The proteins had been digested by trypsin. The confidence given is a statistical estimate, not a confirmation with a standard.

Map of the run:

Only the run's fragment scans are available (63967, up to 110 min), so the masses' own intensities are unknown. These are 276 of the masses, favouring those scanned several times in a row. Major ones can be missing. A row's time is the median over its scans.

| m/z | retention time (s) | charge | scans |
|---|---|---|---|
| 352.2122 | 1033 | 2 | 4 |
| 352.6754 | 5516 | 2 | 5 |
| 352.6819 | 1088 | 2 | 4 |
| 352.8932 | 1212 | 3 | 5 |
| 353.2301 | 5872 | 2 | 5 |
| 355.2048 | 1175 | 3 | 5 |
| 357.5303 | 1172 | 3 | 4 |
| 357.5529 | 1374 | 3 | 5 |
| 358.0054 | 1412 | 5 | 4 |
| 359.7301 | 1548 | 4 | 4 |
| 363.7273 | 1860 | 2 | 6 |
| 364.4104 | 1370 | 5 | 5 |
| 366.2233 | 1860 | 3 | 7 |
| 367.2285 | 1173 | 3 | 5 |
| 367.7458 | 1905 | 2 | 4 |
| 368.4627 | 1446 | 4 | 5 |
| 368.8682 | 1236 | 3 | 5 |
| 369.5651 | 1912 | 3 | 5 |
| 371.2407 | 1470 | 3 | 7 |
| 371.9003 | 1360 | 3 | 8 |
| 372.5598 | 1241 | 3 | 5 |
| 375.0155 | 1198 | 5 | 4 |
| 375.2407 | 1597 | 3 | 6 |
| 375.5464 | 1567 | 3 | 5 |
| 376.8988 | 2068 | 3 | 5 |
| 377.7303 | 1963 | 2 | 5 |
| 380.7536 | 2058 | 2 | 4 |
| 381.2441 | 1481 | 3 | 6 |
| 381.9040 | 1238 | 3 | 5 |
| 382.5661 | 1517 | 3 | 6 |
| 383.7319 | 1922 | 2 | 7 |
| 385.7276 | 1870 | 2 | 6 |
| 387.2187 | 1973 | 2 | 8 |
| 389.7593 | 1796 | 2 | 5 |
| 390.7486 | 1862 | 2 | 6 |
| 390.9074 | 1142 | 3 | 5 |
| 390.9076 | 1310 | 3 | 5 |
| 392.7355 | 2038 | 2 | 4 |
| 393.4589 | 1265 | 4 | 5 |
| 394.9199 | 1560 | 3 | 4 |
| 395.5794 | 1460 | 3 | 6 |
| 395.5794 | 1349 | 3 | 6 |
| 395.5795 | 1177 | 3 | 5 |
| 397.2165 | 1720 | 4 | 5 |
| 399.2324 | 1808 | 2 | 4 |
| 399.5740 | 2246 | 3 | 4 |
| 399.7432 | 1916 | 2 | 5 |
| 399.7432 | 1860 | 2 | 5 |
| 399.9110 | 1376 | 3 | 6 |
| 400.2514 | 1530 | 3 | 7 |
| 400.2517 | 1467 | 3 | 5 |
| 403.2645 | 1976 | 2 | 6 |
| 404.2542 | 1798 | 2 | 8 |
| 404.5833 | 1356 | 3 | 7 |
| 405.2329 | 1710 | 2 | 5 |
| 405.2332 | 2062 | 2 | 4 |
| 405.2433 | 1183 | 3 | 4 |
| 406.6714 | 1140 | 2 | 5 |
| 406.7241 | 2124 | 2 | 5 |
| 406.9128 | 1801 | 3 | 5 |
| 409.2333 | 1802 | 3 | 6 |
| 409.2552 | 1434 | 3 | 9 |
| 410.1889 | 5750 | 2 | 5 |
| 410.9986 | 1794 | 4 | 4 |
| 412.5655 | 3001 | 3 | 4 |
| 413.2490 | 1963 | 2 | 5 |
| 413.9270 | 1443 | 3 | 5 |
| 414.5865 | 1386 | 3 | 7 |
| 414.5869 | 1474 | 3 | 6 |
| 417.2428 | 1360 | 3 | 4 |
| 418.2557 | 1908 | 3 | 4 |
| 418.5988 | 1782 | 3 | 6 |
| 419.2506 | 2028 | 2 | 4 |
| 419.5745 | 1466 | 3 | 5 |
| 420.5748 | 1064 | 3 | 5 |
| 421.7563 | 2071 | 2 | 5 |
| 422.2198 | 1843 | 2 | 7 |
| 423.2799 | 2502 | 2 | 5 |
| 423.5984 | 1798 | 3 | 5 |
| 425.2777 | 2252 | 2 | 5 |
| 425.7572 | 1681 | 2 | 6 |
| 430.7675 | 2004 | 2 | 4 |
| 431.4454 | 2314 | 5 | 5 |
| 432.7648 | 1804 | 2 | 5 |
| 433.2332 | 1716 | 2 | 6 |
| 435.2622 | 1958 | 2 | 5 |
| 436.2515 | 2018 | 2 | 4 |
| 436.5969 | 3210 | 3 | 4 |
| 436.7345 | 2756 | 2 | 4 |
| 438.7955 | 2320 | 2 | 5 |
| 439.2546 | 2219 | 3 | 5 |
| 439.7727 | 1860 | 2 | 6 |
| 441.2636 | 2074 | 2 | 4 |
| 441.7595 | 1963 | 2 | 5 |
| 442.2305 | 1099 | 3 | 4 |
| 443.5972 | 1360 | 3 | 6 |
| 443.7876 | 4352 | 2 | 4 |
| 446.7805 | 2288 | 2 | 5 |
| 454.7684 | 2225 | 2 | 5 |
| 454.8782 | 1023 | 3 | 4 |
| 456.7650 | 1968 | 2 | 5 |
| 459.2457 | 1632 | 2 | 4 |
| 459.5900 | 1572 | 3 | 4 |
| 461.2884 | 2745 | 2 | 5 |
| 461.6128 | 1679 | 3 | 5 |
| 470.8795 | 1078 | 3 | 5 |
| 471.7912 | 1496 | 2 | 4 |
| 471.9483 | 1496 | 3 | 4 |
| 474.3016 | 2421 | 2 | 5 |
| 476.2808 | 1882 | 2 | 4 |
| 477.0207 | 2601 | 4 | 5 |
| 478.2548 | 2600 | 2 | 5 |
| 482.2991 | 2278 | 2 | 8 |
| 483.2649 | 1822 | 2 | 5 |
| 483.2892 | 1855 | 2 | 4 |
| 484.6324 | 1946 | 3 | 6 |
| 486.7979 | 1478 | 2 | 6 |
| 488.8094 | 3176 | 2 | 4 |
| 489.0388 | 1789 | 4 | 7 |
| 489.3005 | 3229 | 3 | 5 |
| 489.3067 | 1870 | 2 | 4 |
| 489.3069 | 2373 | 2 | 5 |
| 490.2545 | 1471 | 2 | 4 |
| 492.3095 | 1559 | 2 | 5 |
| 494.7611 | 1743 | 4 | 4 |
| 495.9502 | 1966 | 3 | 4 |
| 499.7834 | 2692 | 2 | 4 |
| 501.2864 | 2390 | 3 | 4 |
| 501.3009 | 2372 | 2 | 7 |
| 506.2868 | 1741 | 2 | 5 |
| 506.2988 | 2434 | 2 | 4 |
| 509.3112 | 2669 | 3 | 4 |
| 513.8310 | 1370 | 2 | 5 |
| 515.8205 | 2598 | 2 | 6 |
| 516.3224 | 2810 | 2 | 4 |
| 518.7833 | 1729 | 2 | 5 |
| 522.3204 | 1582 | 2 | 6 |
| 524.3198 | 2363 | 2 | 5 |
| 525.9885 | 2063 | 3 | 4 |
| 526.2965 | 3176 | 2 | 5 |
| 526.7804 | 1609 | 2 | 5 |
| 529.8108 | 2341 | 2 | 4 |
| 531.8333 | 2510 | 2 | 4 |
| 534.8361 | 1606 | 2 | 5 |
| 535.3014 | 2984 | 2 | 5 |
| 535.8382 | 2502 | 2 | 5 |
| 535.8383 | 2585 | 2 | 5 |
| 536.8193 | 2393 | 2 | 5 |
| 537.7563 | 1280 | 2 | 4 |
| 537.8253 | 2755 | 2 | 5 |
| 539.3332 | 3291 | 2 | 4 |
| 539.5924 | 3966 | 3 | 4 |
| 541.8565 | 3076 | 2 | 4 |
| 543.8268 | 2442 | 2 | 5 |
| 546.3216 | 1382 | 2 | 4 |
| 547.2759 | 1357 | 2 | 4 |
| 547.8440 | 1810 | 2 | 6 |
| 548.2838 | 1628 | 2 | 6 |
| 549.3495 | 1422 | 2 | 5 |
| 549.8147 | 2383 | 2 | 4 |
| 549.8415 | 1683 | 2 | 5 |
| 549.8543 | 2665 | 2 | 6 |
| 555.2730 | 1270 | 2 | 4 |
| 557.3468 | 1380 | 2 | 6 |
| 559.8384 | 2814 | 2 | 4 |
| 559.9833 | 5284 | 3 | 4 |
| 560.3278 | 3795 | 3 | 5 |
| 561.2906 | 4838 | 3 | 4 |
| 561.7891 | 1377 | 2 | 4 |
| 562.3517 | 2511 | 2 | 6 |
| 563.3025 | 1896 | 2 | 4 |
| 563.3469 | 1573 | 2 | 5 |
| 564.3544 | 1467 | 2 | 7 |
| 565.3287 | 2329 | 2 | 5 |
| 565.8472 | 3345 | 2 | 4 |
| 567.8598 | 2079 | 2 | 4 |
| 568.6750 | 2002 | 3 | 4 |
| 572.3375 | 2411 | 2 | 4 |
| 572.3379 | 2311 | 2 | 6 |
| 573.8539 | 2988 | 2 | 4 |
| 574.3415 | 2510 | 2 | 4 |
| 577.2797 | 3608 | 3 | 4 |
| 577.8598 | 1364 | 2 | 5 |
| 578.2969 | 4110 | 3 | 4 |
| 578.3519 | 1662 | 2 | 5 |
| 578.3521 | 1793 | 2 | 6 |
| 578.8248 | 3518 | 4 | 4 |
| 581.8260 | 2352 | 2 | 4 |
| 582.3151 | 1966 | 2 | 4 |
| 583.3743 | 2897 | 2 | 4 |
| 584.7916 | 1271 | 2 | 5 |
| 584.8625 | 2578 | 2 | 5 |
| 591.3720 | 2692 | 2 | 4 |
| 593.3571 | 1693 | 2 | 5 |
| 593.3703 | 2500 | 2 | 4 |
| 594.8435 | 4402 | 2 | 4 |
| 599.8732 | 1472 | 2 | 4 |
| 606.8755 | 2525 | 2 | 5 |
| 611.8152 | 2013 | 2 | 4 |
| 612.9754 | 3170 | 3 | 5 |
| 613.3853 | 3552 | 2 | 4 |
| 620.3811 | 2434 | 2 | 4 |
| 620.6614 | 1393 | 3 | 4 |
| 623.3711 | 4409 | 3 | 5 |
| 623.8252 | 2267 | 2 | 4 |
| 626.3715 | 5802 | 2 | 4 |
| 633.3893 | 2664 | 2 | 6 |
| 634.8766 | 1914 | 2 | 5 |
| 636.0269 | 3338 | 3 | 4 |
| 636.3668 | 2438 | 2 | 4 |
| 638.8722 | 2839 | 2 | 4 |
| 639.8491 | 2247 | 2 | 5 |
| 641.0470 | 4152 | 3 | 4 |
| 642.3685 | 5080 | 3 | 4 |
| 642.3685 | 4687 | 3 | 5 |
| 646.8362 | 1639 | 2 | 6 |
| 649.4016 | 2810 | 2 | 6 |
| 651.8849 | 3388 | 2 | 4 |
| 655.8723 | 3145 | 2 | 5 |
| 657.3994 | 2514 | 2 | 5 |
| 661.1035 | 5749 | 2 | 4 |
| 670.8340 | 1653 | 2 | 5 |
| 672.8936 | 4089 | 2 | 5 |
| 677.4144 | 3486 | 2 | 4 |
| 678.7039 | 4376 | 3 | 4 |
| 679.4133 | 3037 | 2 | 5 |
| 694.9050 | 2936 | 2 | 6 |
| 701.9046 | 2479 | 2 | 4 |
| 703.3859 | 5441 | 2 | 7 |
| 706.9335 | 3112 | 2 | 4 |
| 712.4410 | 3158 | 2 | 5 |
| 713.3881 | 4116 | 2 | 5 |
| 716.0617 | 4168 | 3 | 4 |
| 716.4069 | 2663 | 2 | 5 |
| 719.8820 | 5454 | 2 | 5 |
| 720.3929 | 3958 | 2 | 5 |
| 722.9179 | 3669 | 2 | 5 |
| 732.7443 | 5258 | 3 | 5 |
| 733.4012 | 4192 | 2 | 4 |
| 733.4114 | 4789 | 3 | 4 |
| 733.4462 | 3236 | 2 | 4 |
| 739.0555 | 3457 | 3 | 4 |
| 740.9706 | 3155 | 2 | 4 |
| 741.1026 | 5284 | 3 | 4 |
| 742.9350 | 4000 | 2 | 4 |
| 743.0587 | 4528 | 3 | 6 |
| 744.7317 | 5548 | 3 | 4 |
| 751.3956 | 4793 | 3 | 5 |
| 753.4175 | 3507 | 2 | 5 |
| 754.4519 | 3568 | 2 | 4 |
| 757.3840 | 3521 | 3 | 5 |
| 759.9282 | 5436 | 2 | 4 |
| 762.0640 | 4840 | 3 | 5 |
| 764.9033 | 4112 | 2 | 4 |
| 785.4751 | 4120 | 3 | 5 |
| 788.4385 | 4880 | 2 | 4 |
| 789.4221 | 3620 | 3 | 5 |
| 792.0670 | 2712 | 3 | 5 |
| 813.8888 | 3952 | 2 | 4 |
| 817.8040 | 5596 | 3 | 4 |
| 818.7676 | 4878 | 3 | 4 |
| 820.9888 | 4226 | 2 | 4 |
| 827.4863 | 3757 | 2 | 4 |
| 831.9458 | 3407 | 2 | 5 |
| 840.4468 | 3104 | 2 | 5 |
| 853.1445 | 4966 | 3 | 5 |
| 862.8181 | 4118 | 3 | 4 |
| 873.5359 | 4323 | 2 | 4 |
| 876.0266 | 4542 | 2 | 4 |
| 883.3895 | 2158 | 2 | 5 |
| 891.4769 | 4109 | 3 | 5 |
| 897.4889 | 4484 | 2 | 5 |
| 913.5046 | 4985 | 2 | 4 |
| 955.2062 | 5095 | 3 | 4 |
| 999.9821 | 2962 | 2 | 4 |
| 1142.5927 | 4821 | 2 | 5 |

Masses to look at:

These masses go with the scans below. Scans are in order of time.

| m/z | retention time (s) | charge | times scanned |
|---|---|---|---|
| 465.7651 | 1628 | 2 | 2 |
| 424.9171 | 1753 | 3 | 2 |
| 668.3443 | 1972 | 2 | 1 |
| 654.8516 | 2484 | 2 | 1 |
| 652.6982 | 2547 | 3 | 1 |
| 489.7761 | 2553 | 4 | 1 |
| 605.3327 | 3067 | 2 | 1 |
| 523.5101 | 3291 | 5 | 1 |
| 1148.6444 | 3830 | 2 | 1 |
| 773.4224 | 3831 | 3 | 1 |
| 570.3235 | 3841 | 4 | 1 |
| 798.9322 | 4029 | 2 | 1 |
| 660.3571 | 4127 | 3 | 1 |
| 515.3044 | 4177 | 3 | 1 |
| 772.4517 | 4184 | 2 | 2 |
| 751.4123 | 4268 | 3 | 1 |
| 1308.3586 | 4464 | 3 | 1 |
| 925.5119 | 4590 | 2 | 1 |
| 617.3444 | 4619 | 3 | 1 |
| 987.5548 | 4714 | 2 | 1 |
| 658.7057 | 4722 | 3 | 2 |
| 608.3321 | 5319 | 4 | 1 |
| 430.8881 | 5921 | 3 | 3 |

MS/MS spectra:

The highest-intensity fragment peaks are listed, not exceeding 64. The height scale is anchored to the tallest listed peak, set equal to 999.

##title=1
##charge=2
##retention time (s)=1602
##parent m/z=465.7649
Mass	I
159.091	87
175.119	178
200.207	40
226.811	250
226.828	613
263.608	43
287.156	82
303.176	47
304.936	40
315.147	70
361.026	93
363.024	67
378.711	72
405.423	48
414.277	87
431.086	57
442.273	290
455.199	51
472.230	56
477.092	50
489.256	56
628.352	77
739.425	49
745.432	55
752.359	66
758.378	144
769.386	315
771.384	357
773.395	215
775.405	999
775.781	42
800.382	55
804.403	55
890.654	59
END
Likeliest peptide: no peptide assigned

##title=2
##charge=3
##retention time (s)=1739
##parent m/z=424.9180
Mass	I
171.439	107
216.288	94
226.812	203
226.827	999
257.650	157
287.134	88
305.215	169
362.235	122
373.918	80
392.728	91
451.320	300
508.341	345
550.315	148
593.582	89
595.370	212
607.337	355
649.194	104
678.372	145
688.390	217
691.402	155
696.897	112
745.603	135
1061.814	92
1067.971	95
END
Likeliest peptide: [+304.2071]-GSTGASGK[+304.2071] (99%)
Peaks accounted for:
ion	m/z
whole tag	305.215
b1	362.235
y1	451.320
y2	508.341
b3	550.315
y3	595.370
b4	607.337
b5	678.372

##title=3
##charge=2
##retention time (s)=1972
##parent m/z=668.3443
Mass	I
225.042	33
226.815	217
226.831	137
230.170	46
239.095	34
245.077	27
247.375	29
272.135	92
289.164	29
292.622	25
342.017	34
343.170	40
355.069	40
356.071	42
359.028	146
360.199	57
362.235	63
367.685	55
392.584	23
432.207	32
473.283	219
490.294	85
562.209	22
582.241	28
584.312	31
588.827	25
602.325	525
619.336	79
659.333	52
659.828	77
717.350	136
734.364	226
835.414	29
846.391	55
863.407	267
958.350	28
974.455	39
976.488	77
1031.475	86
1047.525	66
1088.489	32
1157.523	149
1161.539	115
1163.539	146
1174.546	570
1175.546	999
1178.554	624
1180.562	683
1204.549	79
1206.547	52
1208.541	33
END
Likeliest peptide: [+304.2071]-GQEDELANR (99%)
Peaks accounted for:
ion	m/z
y2-NH3	272.135
y2	289.164
y3-NH3	343.170
y3	360.199
b1	362.235
y4	473.283
b2	490.294
y5-H2O	584.312
y5	602.325
b3	619.336
p-H2O²⁺	659.333
p-NH3²⁺	659.828
y6	717.350
b4	734.364
a5	835.414
y7	846.391
b5	863.407
y8	974.455
b6	976.488
b7	1047.525

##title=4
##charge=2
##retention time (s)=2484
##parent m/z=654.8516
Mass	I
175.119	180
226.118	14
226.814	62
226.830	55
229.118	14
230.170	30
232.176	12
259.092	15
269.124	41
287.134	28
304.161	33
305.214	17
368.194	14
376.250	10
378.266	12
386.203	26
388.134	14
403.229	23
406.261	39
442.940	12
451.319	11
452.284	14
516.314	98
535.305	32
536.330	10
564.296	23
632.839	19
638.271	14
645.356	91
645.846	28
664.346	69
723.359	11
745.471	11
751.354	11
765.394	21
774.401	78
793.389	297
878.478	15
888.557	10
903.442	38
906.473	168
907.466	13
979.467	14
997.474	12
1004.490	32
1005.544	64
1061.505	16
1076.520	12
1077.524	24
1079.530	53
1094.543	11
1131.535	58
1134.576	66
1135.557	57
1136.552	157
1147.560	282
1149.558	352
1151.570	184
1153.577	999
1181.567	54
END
Likeliest peptide: [+304.2071]-TEEEIVER (99%)
Peaks accounted for:
ion	m/z
y1	175.119
y2-NH3	287.134
y2	304.161
whole tag	305.214
a1	378.266
y3-NH3	386.203
EEE internal	388.134
y3	403.229
b1	406.261
y4	516.314
b2	535.305
y5	645.356
p-H2O²⁺	645.846
b3	664.346
a4	765.394
y6	774.401
b4	793.389
a5	878.478
y7	903.442
b5	906.473
b6	1005.544
b7	1134.576

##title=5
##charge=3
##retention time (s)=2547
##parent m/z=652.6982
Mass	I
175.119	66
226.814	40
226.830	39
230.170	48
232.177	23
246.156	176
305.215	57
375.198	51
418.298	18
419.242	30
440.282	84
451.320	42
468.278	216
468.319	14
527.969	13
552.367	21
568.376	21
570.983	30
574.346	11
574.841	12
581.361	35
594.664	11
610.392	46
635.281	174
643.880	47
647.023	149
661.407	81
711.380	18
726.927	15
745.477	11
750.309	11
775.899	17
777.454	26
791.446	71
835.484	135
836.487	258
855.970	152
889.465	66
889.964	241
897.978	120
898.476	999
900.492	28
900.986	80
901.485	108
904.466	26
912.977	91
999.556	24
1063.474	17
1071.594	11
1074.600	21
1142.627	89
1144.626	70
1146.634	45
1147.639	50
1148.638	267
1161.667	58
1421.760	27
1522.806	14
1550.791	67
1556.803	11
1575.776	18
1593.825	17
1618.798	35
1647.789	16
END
Likeliest peptide: [+304.2071]-K[+304.2071]RIEADMEEAR (99%)
Peaks accounted for:
ion	m/z
y1	175.119
y2	246.156
whole tag	305.215
y3	375.198
b4²⁺	568.376
y5	635.281
p-NH3³⁺	647.023
b6²⁺	661.407
b7²⁺	726.927
y6	750.309
b8²⁺	791.446
b9²⁺	855.970
y9	1063.474

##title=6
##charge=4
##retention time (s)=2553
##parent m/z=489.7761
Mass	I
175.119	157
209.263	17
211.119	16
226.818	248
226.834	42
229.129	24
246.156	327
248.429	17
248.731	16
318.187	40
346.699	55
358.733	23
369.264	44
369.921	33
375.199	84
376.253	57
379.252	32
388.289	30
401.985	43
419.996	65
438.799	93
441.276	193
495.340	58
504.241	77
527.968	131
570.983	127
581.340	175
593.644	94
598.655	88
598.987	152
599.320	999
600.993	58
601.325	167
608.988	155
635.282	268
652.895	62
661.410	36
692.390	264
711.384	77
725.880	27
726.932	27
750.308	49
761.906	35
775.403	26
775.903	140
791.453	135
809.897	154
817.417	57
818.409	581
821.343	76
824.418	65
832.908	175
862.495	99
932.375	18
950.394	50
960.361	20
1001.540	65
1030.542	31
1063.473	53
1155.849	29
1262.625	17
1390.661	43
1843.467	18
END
The same neutral mass as scan 5, in a different charge state and at about the same time. Recurring here: scan 5's b7²⁺, b8²⁺, y1, y2, y3, y5, y6 and y9.
Likeliest peptide: [+304.2071]-K[+304.2071]RIEADMEEAR (99%)
Peaks accounted for:
ion	m/z
y1	175.119
y2-NH3	229.129
y2	246.156
b1²⁺	369.264
y3	375.199
b4³⁺	379.252
b2-NH3²⁺	438.799
b6³⁺	441.276
b3-NH3²⁺	495.340
y4	504.241
b8³⁺	527.968
b9³⁺	570.983
y5	635.282
b6-NH3²⁺	652.895
b6²⁺	661.410
b7²⁺	726.932
y6	750.308
b8²⁺	791.453
y7	821.343
y8-H2O	932.375
y8	950.394
y9	1063.473

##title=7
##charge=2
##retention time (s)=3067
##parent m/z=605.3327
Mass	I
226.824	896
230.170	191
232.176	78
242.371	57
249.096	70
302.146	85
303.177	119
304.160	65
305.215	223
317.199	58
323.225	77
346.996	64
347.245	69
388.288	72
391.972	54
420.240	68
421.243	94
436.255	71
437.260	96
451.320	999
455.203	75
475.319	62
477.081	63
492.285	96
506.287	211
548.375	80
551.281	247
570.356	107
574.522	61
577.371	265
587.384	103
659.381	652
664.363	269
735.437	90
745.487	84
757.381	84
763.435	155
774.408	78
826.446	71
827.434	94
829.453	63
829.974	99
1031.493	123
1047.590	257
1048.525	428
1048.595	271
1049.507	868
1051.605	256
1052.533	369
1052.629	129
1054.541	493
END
Likeliest peptide: [+304.2071]-MDLVQSGR (95%)
Peaks accounted for:
ion	m/z
y3-NH3	302.146
whole tag	305.215
b1	436.255
b2	551.281
y6	659.381
b3	664.363
a4	735.437
y7-NH3	757.381
b4	763.435
y7	774.408

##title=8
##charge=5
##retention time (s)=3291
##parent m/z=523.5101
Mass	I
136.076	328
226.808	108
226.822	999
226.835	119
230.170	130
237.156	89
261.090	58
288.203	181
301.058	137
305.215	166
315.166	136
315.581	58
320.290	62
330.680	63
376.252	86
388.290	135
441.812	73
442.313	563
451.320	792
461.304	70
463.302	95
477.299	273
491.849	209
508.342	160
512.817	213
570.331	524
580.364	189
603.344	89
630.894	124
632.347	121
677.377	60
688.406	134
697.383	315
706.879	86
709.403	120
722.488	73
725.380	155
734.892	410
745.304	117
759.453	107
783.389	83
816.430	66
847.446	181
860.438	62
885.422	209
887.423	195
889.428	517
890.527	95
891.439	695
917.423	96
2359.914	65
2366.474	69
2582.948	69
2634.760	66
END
Likeliest peptide: [+304.2071]-ESK[+304.2071]ADVDDYVK[+304.2071]K[+304.2071] (99%)
Peaks accounted for:
ion	m/z
immonium Y	136.076
whole tag	305.215
y2²⁺	442.313
y1	451.320
b3²⁺	477.299
y3²⁺	491.849
b4²⁺	512.817
b5²⁺	570.331
y5²⁺	630.894
b7²⁺	677.377
y6²⁺	688.406
b8²⁺	734.892
b9²⁺	816.430

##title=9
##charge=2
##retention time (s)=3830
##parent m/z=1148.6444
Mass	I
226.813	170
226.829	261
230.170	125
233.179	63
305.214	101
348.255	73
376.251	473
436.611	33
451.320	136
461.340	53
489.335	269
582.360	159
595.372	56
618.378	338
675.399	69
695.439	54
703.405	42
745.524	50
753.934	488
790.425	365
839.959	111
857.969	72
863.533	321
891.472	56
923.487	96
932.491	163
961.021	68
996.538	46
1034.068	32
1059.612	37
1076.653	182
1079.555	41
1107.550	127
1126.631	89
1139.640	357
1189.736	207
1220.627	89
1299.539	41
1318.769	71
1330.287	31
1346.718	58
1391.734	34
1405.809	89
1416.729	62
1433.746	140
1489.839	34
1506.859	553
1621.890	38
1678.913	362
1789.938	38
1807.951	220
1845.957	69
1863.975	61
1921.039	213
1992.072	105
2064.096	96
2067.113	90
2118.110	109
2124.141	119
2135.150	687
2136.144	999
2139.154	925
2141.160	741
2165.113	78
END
Likeliest peptide: [+304.2071]-ALEGDTSEIGRPAIMK[+304.2071] (99%)
Peaks accounted for:
ion	m/z
whole tag	305.214
a1	348.255
b1	376.251
y1	451.320
a2	461.340
b2	489.335
y2	582.360
y8²⁺	595.372
b3	618.378
b4	675.399
y3	695.439
y10²⁺	703.405
y11²⁺	753.934
b5	790.425
y13²⁺	839.959
b14²⁺	857.969
y5	863.533
b6	891.472
b15²⁺	923.487
y15²⁺	961.021
y7	1076.653
a8	1079.555
b8	1107.550
p-H2O²⁺	1139.640
y8	1189.736
b9	1220.627
y9	1318.769
y10	1405.809
b11-NH3	1416.729
b11	1433.746
y11-NH3	1489.839
y11	1506.859
y12	1621.890
y13	1678.913
y14-H2O	1789.938
y14	1807.951
b15	1845.957
y15	1921.039

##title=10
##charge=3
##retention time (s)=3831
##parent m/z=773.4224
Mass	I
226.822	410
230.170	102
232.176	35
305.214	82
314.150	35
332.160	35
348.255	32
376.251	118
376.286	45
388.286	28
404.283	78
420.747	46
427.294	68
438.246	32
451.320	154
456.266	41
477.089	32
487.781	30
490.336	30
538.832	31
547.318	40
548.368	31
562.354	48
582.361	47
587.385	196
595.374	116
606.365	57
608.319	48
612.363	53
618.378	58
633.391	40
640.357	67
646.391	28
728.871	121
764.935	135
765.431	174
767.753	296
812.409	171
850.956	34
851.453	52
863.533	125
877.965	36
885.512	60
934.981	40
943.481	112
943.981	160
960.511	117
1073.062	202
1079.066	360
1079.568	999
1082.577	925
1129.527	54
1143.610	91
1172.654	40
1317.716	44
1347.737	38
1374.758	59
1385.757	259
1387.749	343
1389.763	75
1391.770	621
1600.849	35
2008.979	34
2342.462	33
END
Relative to scan 9, this peptide measures about 21.97 Da heavier. Shared peaks include that scan's b1, b3, y1, y2, y5 and y8²⁺. Shifted by that mass, divided by the ion's charge: that scan's b8 to 1129.527, y13²⁺ to 850.956.
Likeliest peptide: [+304.2071]-ALEGDTSEIGRPAIMK[+304.2071], carrying a sodium ion in place of a proton (+21.982 Da) at an undetermined site (75%)
Peaks accounted for:
ion	m/z
whole tag	305.214
a1	348.255
b1	376.251
y1	451.320
y7²⁺	538.832
y2	582.361
y8²⁺	595.374
b3	618.378
p-NH3³⁺	767.753
b13²⁺	812.409
y13²⁺	850.956
y13²⁺ iso1	851.453
y5	863.533
b8	1129.527

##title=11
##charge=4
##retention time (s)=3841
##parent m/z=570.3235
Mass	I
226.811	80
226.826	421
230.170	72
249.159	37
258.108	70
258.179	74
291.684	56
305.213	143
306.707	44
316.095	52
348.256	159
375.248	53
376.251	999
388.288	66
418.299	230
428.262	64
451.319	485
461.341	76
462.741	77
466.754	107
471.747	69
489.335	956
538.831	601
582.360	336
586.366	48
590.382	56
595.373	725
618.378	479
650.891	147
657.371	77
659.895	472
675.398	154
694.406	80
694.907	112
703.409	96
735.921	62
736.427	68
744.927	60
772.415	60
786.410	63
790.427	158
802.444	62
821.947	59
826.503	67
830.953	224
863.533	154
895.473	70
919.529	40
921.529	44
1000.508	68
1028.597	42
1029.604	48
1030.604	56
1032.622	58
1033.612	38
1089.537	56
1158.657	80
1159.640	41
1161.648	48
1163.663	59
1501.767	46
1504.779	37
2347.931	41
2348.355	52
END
Likeliest peptide: [+304.2071]-ALEGDTSE[-18.0106]IGRPAIMK[+304.2071] (35%); or [+304.2071]-ALEGDT[-18.0106]SEIGRPAIMK[+304.2071] (30%); or [+304.2071]-ALEGDTS[-18.0106]EIGRPAIMK[+304.2071] (25%)
Peaks accounted for (best match):
ion	m/z
y2²⁺	291.684
whole tag	305.213
a1	348.256
b1	376.251
y1	451.319
a2	461.341
b2	489.335
y7²⁺	538.831
y2	582.360
a3	590.382
y8²⁺	595.373
b3	618.378
y9²⁺	650.891
b4	675.398
y10²⁺	694.406
y10²⁺ iso1	694.907
y11-H2O²⁺	735.921
y11-H2O²⁺ iso1	736.427
y11²⁺	744.927
b5-H2O	772.415
b5	790.427
y12²⁺	802.444
y13-H2O²⁺	821.947
y13²⁺	830.953
y5	863.533
y14²⁺	895.473
b8	1089.537

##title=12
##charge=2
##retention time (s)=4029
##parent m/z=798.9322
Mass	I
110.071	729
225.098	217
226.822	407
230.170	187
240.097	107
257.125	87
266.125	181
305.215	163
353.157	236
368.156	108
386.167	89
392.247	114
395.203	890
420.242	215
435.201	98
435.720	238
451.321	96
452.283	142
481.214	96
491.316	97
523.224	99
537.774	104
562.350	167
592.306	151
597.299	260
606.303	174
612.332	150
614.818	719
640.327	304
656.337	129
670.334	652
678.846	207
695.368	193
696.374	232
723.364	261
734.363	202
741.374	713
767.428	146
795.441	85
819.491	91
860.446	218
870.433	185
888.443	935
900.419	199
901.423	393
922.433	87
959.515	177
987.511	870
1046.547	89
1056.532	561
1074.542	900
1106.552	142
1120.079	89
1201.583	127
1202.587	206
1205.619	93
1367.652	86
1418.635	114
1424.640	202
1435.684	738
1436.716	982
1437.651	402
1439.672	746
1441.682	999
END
Likeliest peptide: [+304.2071]-SVAISGLTEMER (90%)
Peaks accounted for:
ion	m/z
whole tag	305.215
b1	392.247
y3	435.201
b2	491.316
b3	562.350
b6	819.491
y8	922.433
y10	1106.552
y11	1205.619

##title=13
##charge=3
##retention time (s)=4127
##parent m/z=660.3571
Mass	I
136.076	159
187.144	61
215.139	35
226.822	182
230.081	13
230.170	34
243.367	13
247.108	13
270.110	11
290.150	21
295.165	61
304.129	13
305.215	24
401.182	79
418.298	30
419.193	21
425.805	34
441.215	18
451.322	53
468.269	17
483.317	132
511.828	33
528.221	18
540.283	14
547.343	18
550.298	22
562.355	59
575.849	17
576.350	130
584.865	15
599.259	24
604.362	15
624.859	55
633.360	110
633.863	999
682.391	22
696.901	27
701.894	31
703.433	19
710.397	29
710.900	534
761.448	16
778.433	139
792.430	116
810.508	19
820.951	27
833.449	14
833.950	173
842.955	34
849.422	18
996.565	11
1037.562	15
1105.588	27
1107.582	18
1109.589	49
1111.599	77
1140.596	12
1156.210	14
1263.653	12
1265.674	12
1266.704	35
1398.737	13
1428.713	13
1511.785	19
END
Likeliest peptide: [+304.2071]-LK[+304.2071]DGEDPGYTLY (99%)
Peaks accounted for:
ion	m/z
immonium Y	136.076
TL-CO internal	187.144
TL internal	215.139
DPG internal	270.110
y2	295.165
whole tag	305.215
b1	418.298
PGYT internal	419.193
b2²⁺	425.805
b3²⁺	483.317
b4²⁺	511.828
b5²⁺	576.350
b6-H2O²⁺	624.859
b6²⁺	633.863
b7²⁺	682.391
b8-H2O²⁺	701.894
b8²⁺	710.900
b9²⁺	792.430
b10-H2O²⁺	833.950
b10²⁺	842.955

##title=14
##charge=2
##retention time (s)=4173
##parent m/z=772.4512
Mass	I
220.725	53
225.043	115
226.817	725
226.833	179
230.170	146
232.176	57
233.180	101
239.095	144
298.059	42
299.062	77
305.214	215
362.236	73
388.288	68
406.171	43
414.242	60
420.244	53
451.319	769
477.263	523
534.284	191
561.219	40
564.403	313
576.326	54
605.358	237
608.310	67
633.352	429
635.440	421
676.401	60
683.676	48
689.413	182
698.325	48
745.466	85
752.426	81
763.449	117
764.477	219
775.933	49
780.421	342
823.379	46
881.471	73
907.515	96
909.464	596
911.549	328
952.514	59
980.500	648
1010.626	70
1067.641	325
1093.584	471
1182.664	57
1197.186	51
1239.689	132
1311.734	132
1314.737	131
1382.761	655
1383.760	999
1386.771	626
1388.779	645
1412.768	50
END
Likeliest peptide: [+304.2071]-GDGVFEAIK[+304.2071] (99%)
Peaks accounted for:
ion	m/z
whole tag	305.214
b1	362.236
y1	451.319
b2	477.263
b3	534.284
y2	564.403
a4	605.358
b4	633.352
y3	635.440
a5	752.426
p-H2O²⁺	763.449
y4	764.477
b5	780.421
a6	881.471
b6	909.464
y5	911.549
b7	980.500
y6	1010.626
y7	1067.641
b8	1093.584
y8	1182.664

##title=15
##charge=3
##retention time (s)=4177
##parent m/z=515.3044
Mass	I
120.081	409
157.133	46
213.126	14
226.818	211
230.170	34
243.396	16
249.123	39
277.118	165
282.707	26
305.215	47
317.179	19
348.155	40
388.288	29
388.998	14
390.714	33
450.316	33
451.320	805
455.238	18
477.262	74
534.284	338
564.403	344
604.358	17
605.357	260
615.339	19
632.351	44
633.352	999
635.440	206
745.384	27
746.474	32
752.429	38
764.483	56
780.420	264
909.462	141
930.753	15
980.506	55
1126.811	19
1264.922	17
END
The same neutral mass as scan 14, at another charge and at about the same time. Shared peaks include that scan's b4, b5, b6, b7, y1, y2, y3 and y4.
Likeliest peptide: [+304.2071]-GDGVFEAIK[+304.2071] (99%)
Peaks accounted for:
ion	m/z
immonium F	120.081
FE-CO internal	249.123
FE internal	277.118
y2²⁺	282.707
whole tag	305.215
FEA internal	348.155
y1	451.320
b2	477.262
b3	534.284
y2	564.403
a4	605.357
b4-H2O	615.339
b4	633.352
y3	635.440
y4-H2O	746.474
a5	752.429
y4	764.483
b5	780.420
b6	909.462
b7	980.506

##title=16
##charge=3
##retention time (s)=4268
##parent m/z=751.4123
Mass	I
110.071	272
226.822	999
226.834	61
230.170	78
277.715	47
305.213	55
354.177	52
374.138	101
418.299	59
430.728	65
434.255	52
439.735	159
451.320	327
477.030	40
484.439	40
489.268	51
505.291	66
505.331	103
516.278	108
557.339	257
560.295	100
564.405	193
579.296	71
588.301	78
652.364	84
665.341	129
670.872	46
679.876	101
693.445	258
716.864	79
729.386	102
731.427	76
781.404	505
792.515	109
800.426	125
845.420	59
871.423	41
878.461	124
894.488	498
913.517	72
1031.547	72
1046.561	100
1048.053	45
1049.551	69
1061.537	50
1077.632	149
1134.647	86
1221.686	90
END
Likeliest peptide: [+304.2071]-EAFELHSGPGMVEIK[+304.2071] (99%)
Peaks accounted for:
ion	m/z
immonium H	110.071
whole tag	305.213
b1	434.255
y1	451.320
b2	505.291
b6²⁺	516.278
y2	564.405
b8-H2O²⁺	579.296
b8²⁺	588.301
b3	652.364
b10²⁺	665.341
y10-H2O²⁺	670.872
y10²⁺	679.876
y3	693.445
b4	781.404
y4	792.515
b5	894.488
b6	1031.547
y7	1077.632
y8	1134.647
y9	1221.686

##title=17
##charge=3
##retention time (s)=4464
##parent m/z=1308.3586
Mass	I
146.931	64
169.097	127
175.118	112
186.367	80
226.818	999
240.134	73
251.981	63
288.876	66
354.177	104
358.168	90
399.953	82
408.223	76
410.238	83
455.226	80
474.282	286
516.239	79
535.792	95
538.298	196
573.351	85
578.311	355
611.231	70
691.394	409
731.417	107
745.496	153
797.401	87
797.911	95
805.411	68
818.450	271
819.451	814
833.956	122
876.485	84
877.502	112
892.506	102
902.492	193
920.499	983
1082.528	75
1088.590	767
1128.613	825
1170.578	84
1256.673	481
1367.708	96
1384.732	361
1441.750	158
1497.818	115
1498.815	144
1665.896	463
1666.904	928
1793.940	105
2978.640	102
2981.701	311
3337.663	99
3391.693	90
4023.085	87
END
Likeliest peptide: [+304.2071]-SADIQTPAPAANTSISATQQPAIQQPNVSGTVWIR (99%)
Peaks accounted for:
ion	m/z
PA internal	169.097
y1	175.118
APA internal	240.134
QQP internal	354.177
TQQ internal	358.168
PAPAA internal	408.223
QPAI internal	410.238
TQQP internal	455.226
y3	474.282
PAIQQ internal	538.298
y4	573.351
b3	578.311
b4	691.394
y6	731.417
y7	818.450
b5	819.451
a6	892.506
b6-H2O	902.492
b6	920.499
b8	1088.590
y10	1128.613
b10	1256.673
y12-NH3	1367.708
y12	1384.732
b12	1441.750
y13	1497.818
y13 iso1	1498.815
y15	1665.896

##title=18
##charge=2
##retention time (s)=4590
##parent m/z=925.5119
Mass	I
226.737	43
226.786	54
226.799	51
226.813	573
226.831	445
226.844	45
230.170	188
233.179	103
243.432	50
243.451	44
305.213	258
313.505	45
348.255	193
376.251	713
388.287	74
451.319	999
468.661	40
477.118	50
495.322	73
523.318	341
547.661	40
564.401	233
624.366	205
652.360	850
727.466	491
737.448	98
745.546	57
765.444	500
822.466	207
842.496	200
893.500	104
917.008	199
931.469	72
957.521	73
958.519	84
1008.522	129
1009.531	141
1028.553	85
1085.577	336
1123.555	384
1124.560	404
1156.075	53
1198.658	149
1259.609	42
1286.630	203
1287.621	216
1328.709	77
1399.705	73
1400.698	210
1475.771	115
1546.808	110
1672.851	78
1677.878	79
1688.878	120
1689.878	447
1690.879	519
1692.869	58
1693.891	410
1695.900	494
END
Likeliest peptide: [+304.2071]-AFEIGADDYIK[+304.2071] (99%)
Peaks accounted for:
ion	m/z
whole tag	305.213
a1	348.255
b1	376.251
y1	451.319
a2	495.322
b2	523.318
y2	564.401
a3	624.366
b3	652.360
y3	727.466
a4	737.448
b4	765.444
b5	822.466
y4	842.496
b6	893.500
y5	957.521
y5 iso1	958.519
b7	1008.522
b7 iso1	1009.531
y6	1028.553
y7	1085.577
b8	1123.555
b8 iso1	1124.560
y8	1198.658
b9	1286.630
b10	1399.705

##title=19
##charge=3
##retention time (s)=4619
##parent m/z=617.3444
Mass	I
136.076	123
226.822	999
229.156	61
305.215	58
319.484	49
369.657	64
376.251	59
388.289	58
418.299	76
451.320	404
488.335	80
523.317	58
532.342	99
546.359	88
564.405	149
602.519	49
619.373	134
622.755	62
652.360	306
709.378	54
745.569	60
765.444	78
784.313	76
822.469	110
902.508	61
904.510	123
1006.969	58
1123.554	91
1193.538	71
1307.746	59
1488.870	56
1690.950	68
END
Same neutral mass as scan 18, at another charge and at about the same time. The peaks in common include scan 18's b1, b2, b3, b4, b5, b8, y1 and y2.
Likeliest peptide: [+304.2071]-AFEIGADDYIK[+304.2071] (99%)
Peaks accounted for:
ion	m/z
immonium Y	136.076
whole tag	305.215
b1	376.251
y1	451.320
b2	523.317
y2	564.405
b3	652.360
b4	765.444
b5	822.469
b8	1123.554

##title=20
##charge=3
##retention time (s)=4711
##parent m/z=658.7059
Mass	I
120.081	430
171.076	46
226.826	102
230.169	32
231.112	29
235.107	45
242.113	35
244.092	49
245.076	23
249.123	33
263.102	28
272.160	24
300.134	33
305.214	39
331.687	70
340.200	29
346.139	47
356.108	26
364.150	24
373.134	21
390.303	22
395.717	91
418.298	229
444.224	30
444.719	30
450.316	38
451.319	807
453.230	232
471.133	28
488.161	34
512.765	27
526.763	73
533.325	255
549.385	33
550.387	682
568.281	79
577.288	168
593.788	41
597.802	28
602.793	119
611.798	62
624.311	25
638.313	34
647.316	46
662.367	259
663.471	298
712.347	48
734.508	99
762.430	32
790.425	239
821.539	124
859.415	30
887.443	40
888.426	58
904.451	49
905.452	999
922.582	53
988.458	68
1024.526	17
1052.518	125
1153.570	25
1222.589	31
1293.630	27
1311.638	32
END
Likeliest peptide: [+304.2071]-IDEQDFTSALVK[+304.2071] (99%)
Peaks accounted for:
ion	m/z
immonium F	120.081
FT-H2O internal	231.112
DF-CO internal	235.107
QD internal	244.092
DE internal	245.076
FT internal	249.123
DF internal	263.102
SAL internal	272.160
whole tag	305.214
DFT-H2O internal	346.139
DFT internal	364.150
DEQ internal	373.134
a1	390.303
b1	418.298
y1	451.319
DEQD internal	488.161
b2	533.325
y2	550.387
b3	662.367
y3	663.471
y4	734.508
a4	762.430
b4	790.425
y5	821.539
b5-H2O	887.443
b5-NH3	888.426
b5	905.452
y6	922.582
a6	1024.526
b6	1052.518
b7	1153.570
b8-H2O	1222.589
b9-H2O	1293.630
b9	1311.638

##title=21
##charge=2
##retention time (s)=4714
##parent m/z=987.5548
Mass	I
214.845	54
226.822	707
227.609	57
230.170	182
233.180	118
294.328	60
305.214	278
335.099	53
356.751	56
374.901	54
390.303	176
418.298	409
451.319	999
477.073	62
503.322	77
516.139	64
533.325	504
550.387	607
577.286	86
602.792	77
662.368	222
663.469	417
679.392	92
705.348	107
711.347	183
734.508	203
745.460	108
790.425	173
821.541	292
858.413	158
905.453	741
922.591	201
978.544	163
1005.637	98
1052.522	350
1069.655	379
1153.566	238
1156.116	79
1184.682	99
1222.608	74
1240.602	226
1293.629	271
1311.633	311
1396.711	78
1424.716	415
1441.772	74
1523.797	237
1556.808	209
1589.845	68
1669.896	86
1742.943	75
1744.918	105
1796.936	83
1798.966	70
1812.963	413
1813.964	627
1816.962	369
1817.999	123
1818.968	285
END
Same neutral mass as scan 20, at another charge and at about the same time. The peaks in common include that scan's b7, b9, y1, y2, y3, y4, y5 and y6.
Likeliest peptide: [+304.2071]-IDEQDFTSALVK[+304.2071] (99%)
Peaks accounted for:
ion	m/z
whole tag	305.214
a1	390.303
b1	418.298
y1	451.319
b2	533.325
y2	550.387
b3	662.368
y3	663.469
y4	734.508
b4	790.425
y5	821.541
b5	905.453
y6	922.591
p-H2O²⁺	978.544
b6	1052.522
y7	1069.655
b7	1153.566
y8	1184.682
b8	1240.602
b9-H2O	1293.629
b9	1311.633
b10	1424.716
y10	1441.772
b11	1523.797
y11	1556.808

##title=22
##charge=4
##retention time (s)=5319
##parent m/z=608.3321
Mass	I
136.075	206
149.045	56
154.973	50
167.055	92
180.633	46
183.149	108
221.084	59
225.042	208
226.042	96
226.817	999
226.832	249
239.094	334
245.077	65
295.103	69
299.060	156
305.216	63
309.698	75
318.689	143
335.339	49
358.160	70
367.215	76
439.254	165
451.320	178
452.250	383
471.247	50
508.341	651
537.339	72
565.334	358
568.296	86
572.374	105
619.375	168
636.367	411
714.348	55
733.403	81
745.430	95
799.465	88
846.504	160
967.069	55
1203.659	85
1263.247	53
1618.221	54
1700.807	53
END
Likeliest peptide: [+304.2071]-M[+15.9949]IAPILDEIADEYQGK[+304.2071] (99%)
Peaks accounted for:
ion	m/z
immonium Y	136.075
DE internal	245.077
whole tag	305.216
LDE internal	358.160
PILD internal	439.254
y1	451.320
b1	452.250
ILDE internal	471.247
y2	508.341
a2	537.339
b2	565.334
PILDE internal	568.296
b3-CH4SO	572.374
y3-NH3	619.375
b3	636.367
y4	799.465
b5	846.504
b8	1203.659

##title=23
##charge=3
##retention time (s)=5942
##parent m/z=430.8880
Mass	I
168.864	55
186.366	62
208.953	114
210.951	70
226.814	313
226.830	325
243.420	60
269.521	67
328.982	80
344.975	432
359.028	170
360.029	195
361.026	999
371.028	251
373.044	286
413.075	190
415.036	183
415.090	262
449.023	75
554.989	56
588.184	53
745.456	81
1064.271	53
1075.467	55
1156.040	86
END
Likeliest peptide: not identified

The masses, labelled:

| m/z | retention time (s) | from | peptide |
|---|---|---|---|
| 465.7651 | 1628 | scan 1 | no label |
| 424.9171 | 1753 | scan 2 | [+304.2071]-GSTGASGK[+304.2071] |
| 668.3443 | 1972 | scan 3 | [+304.2071]-GQEDELANR |
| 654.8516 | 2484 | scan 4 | [+304.2071]-TEEEIVER |
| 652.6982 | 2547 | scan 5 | [+304.2071]-K[+304.2071]RIEADMEEAR |
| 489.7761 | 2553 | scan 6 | [+304.2071]-K[+304.2071]RIEADMEEAR |
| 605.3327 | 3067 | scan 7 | [+304.2071]-MDLVQSGR |
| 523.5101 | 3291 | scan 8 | [+304.2071]-ESK[+304.2071]ADVDDYVK[+304.2071]K[+304.2071] |
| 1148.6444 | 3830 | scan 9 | [+304.2071]-ALEGDTSEIGRPAIMK[+304.2071] |
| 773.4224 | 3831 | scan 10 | [+304.2071]-ALEGDTSEIGRPAIMK[+304.2071] + a sodium ion in place of a proton (+21.982 Da) (site open) (uncertain) |
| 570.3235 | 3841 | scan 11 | [+304.2071]-ALEGDTSE[-18.0106]IGRPAIMK[+304.2071] (site uncertain) |
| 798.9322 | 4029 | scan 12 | [+304.2071]-SVAISGLTEMER |
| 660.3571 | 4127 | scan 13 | [+304.2071]-LK[+304.2071]DGEDPGYTLY |
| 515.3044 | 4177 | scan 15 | [+304.2071]-GDGVFEAIK[+304.2071] |
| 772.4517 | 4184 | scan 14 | [+304.2071]-GDGVFEAIK[+304.2071] |
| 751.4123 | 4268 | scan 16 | [+304.2071]-EAFELHSGPGMVEIK[+304.2071] |
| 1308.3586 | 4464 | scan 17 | [+304.2071]-SADIQTPAPAANTSISATQQPAIQQPNVSGTVWIR |
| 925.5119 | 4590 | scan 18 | [+304.2071]-AFEIGADDYIK[+304.2071] |
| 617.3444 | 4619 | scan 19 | [+304.2071]-AFEIGADDYIK[+304.2071] |
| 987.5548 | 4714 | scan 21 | [+304.2071]-IDEQDFTSALVK[+304.2071] |
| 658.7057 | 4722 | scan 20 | [+304.2071]-IDEQDFTSALVK[+304.2071] |
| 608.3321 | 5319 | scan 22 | [+304.2071]-M[+15.9949]IAPILDEIADEYQGK[+304.2071] |
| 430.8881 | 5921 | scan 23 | no label |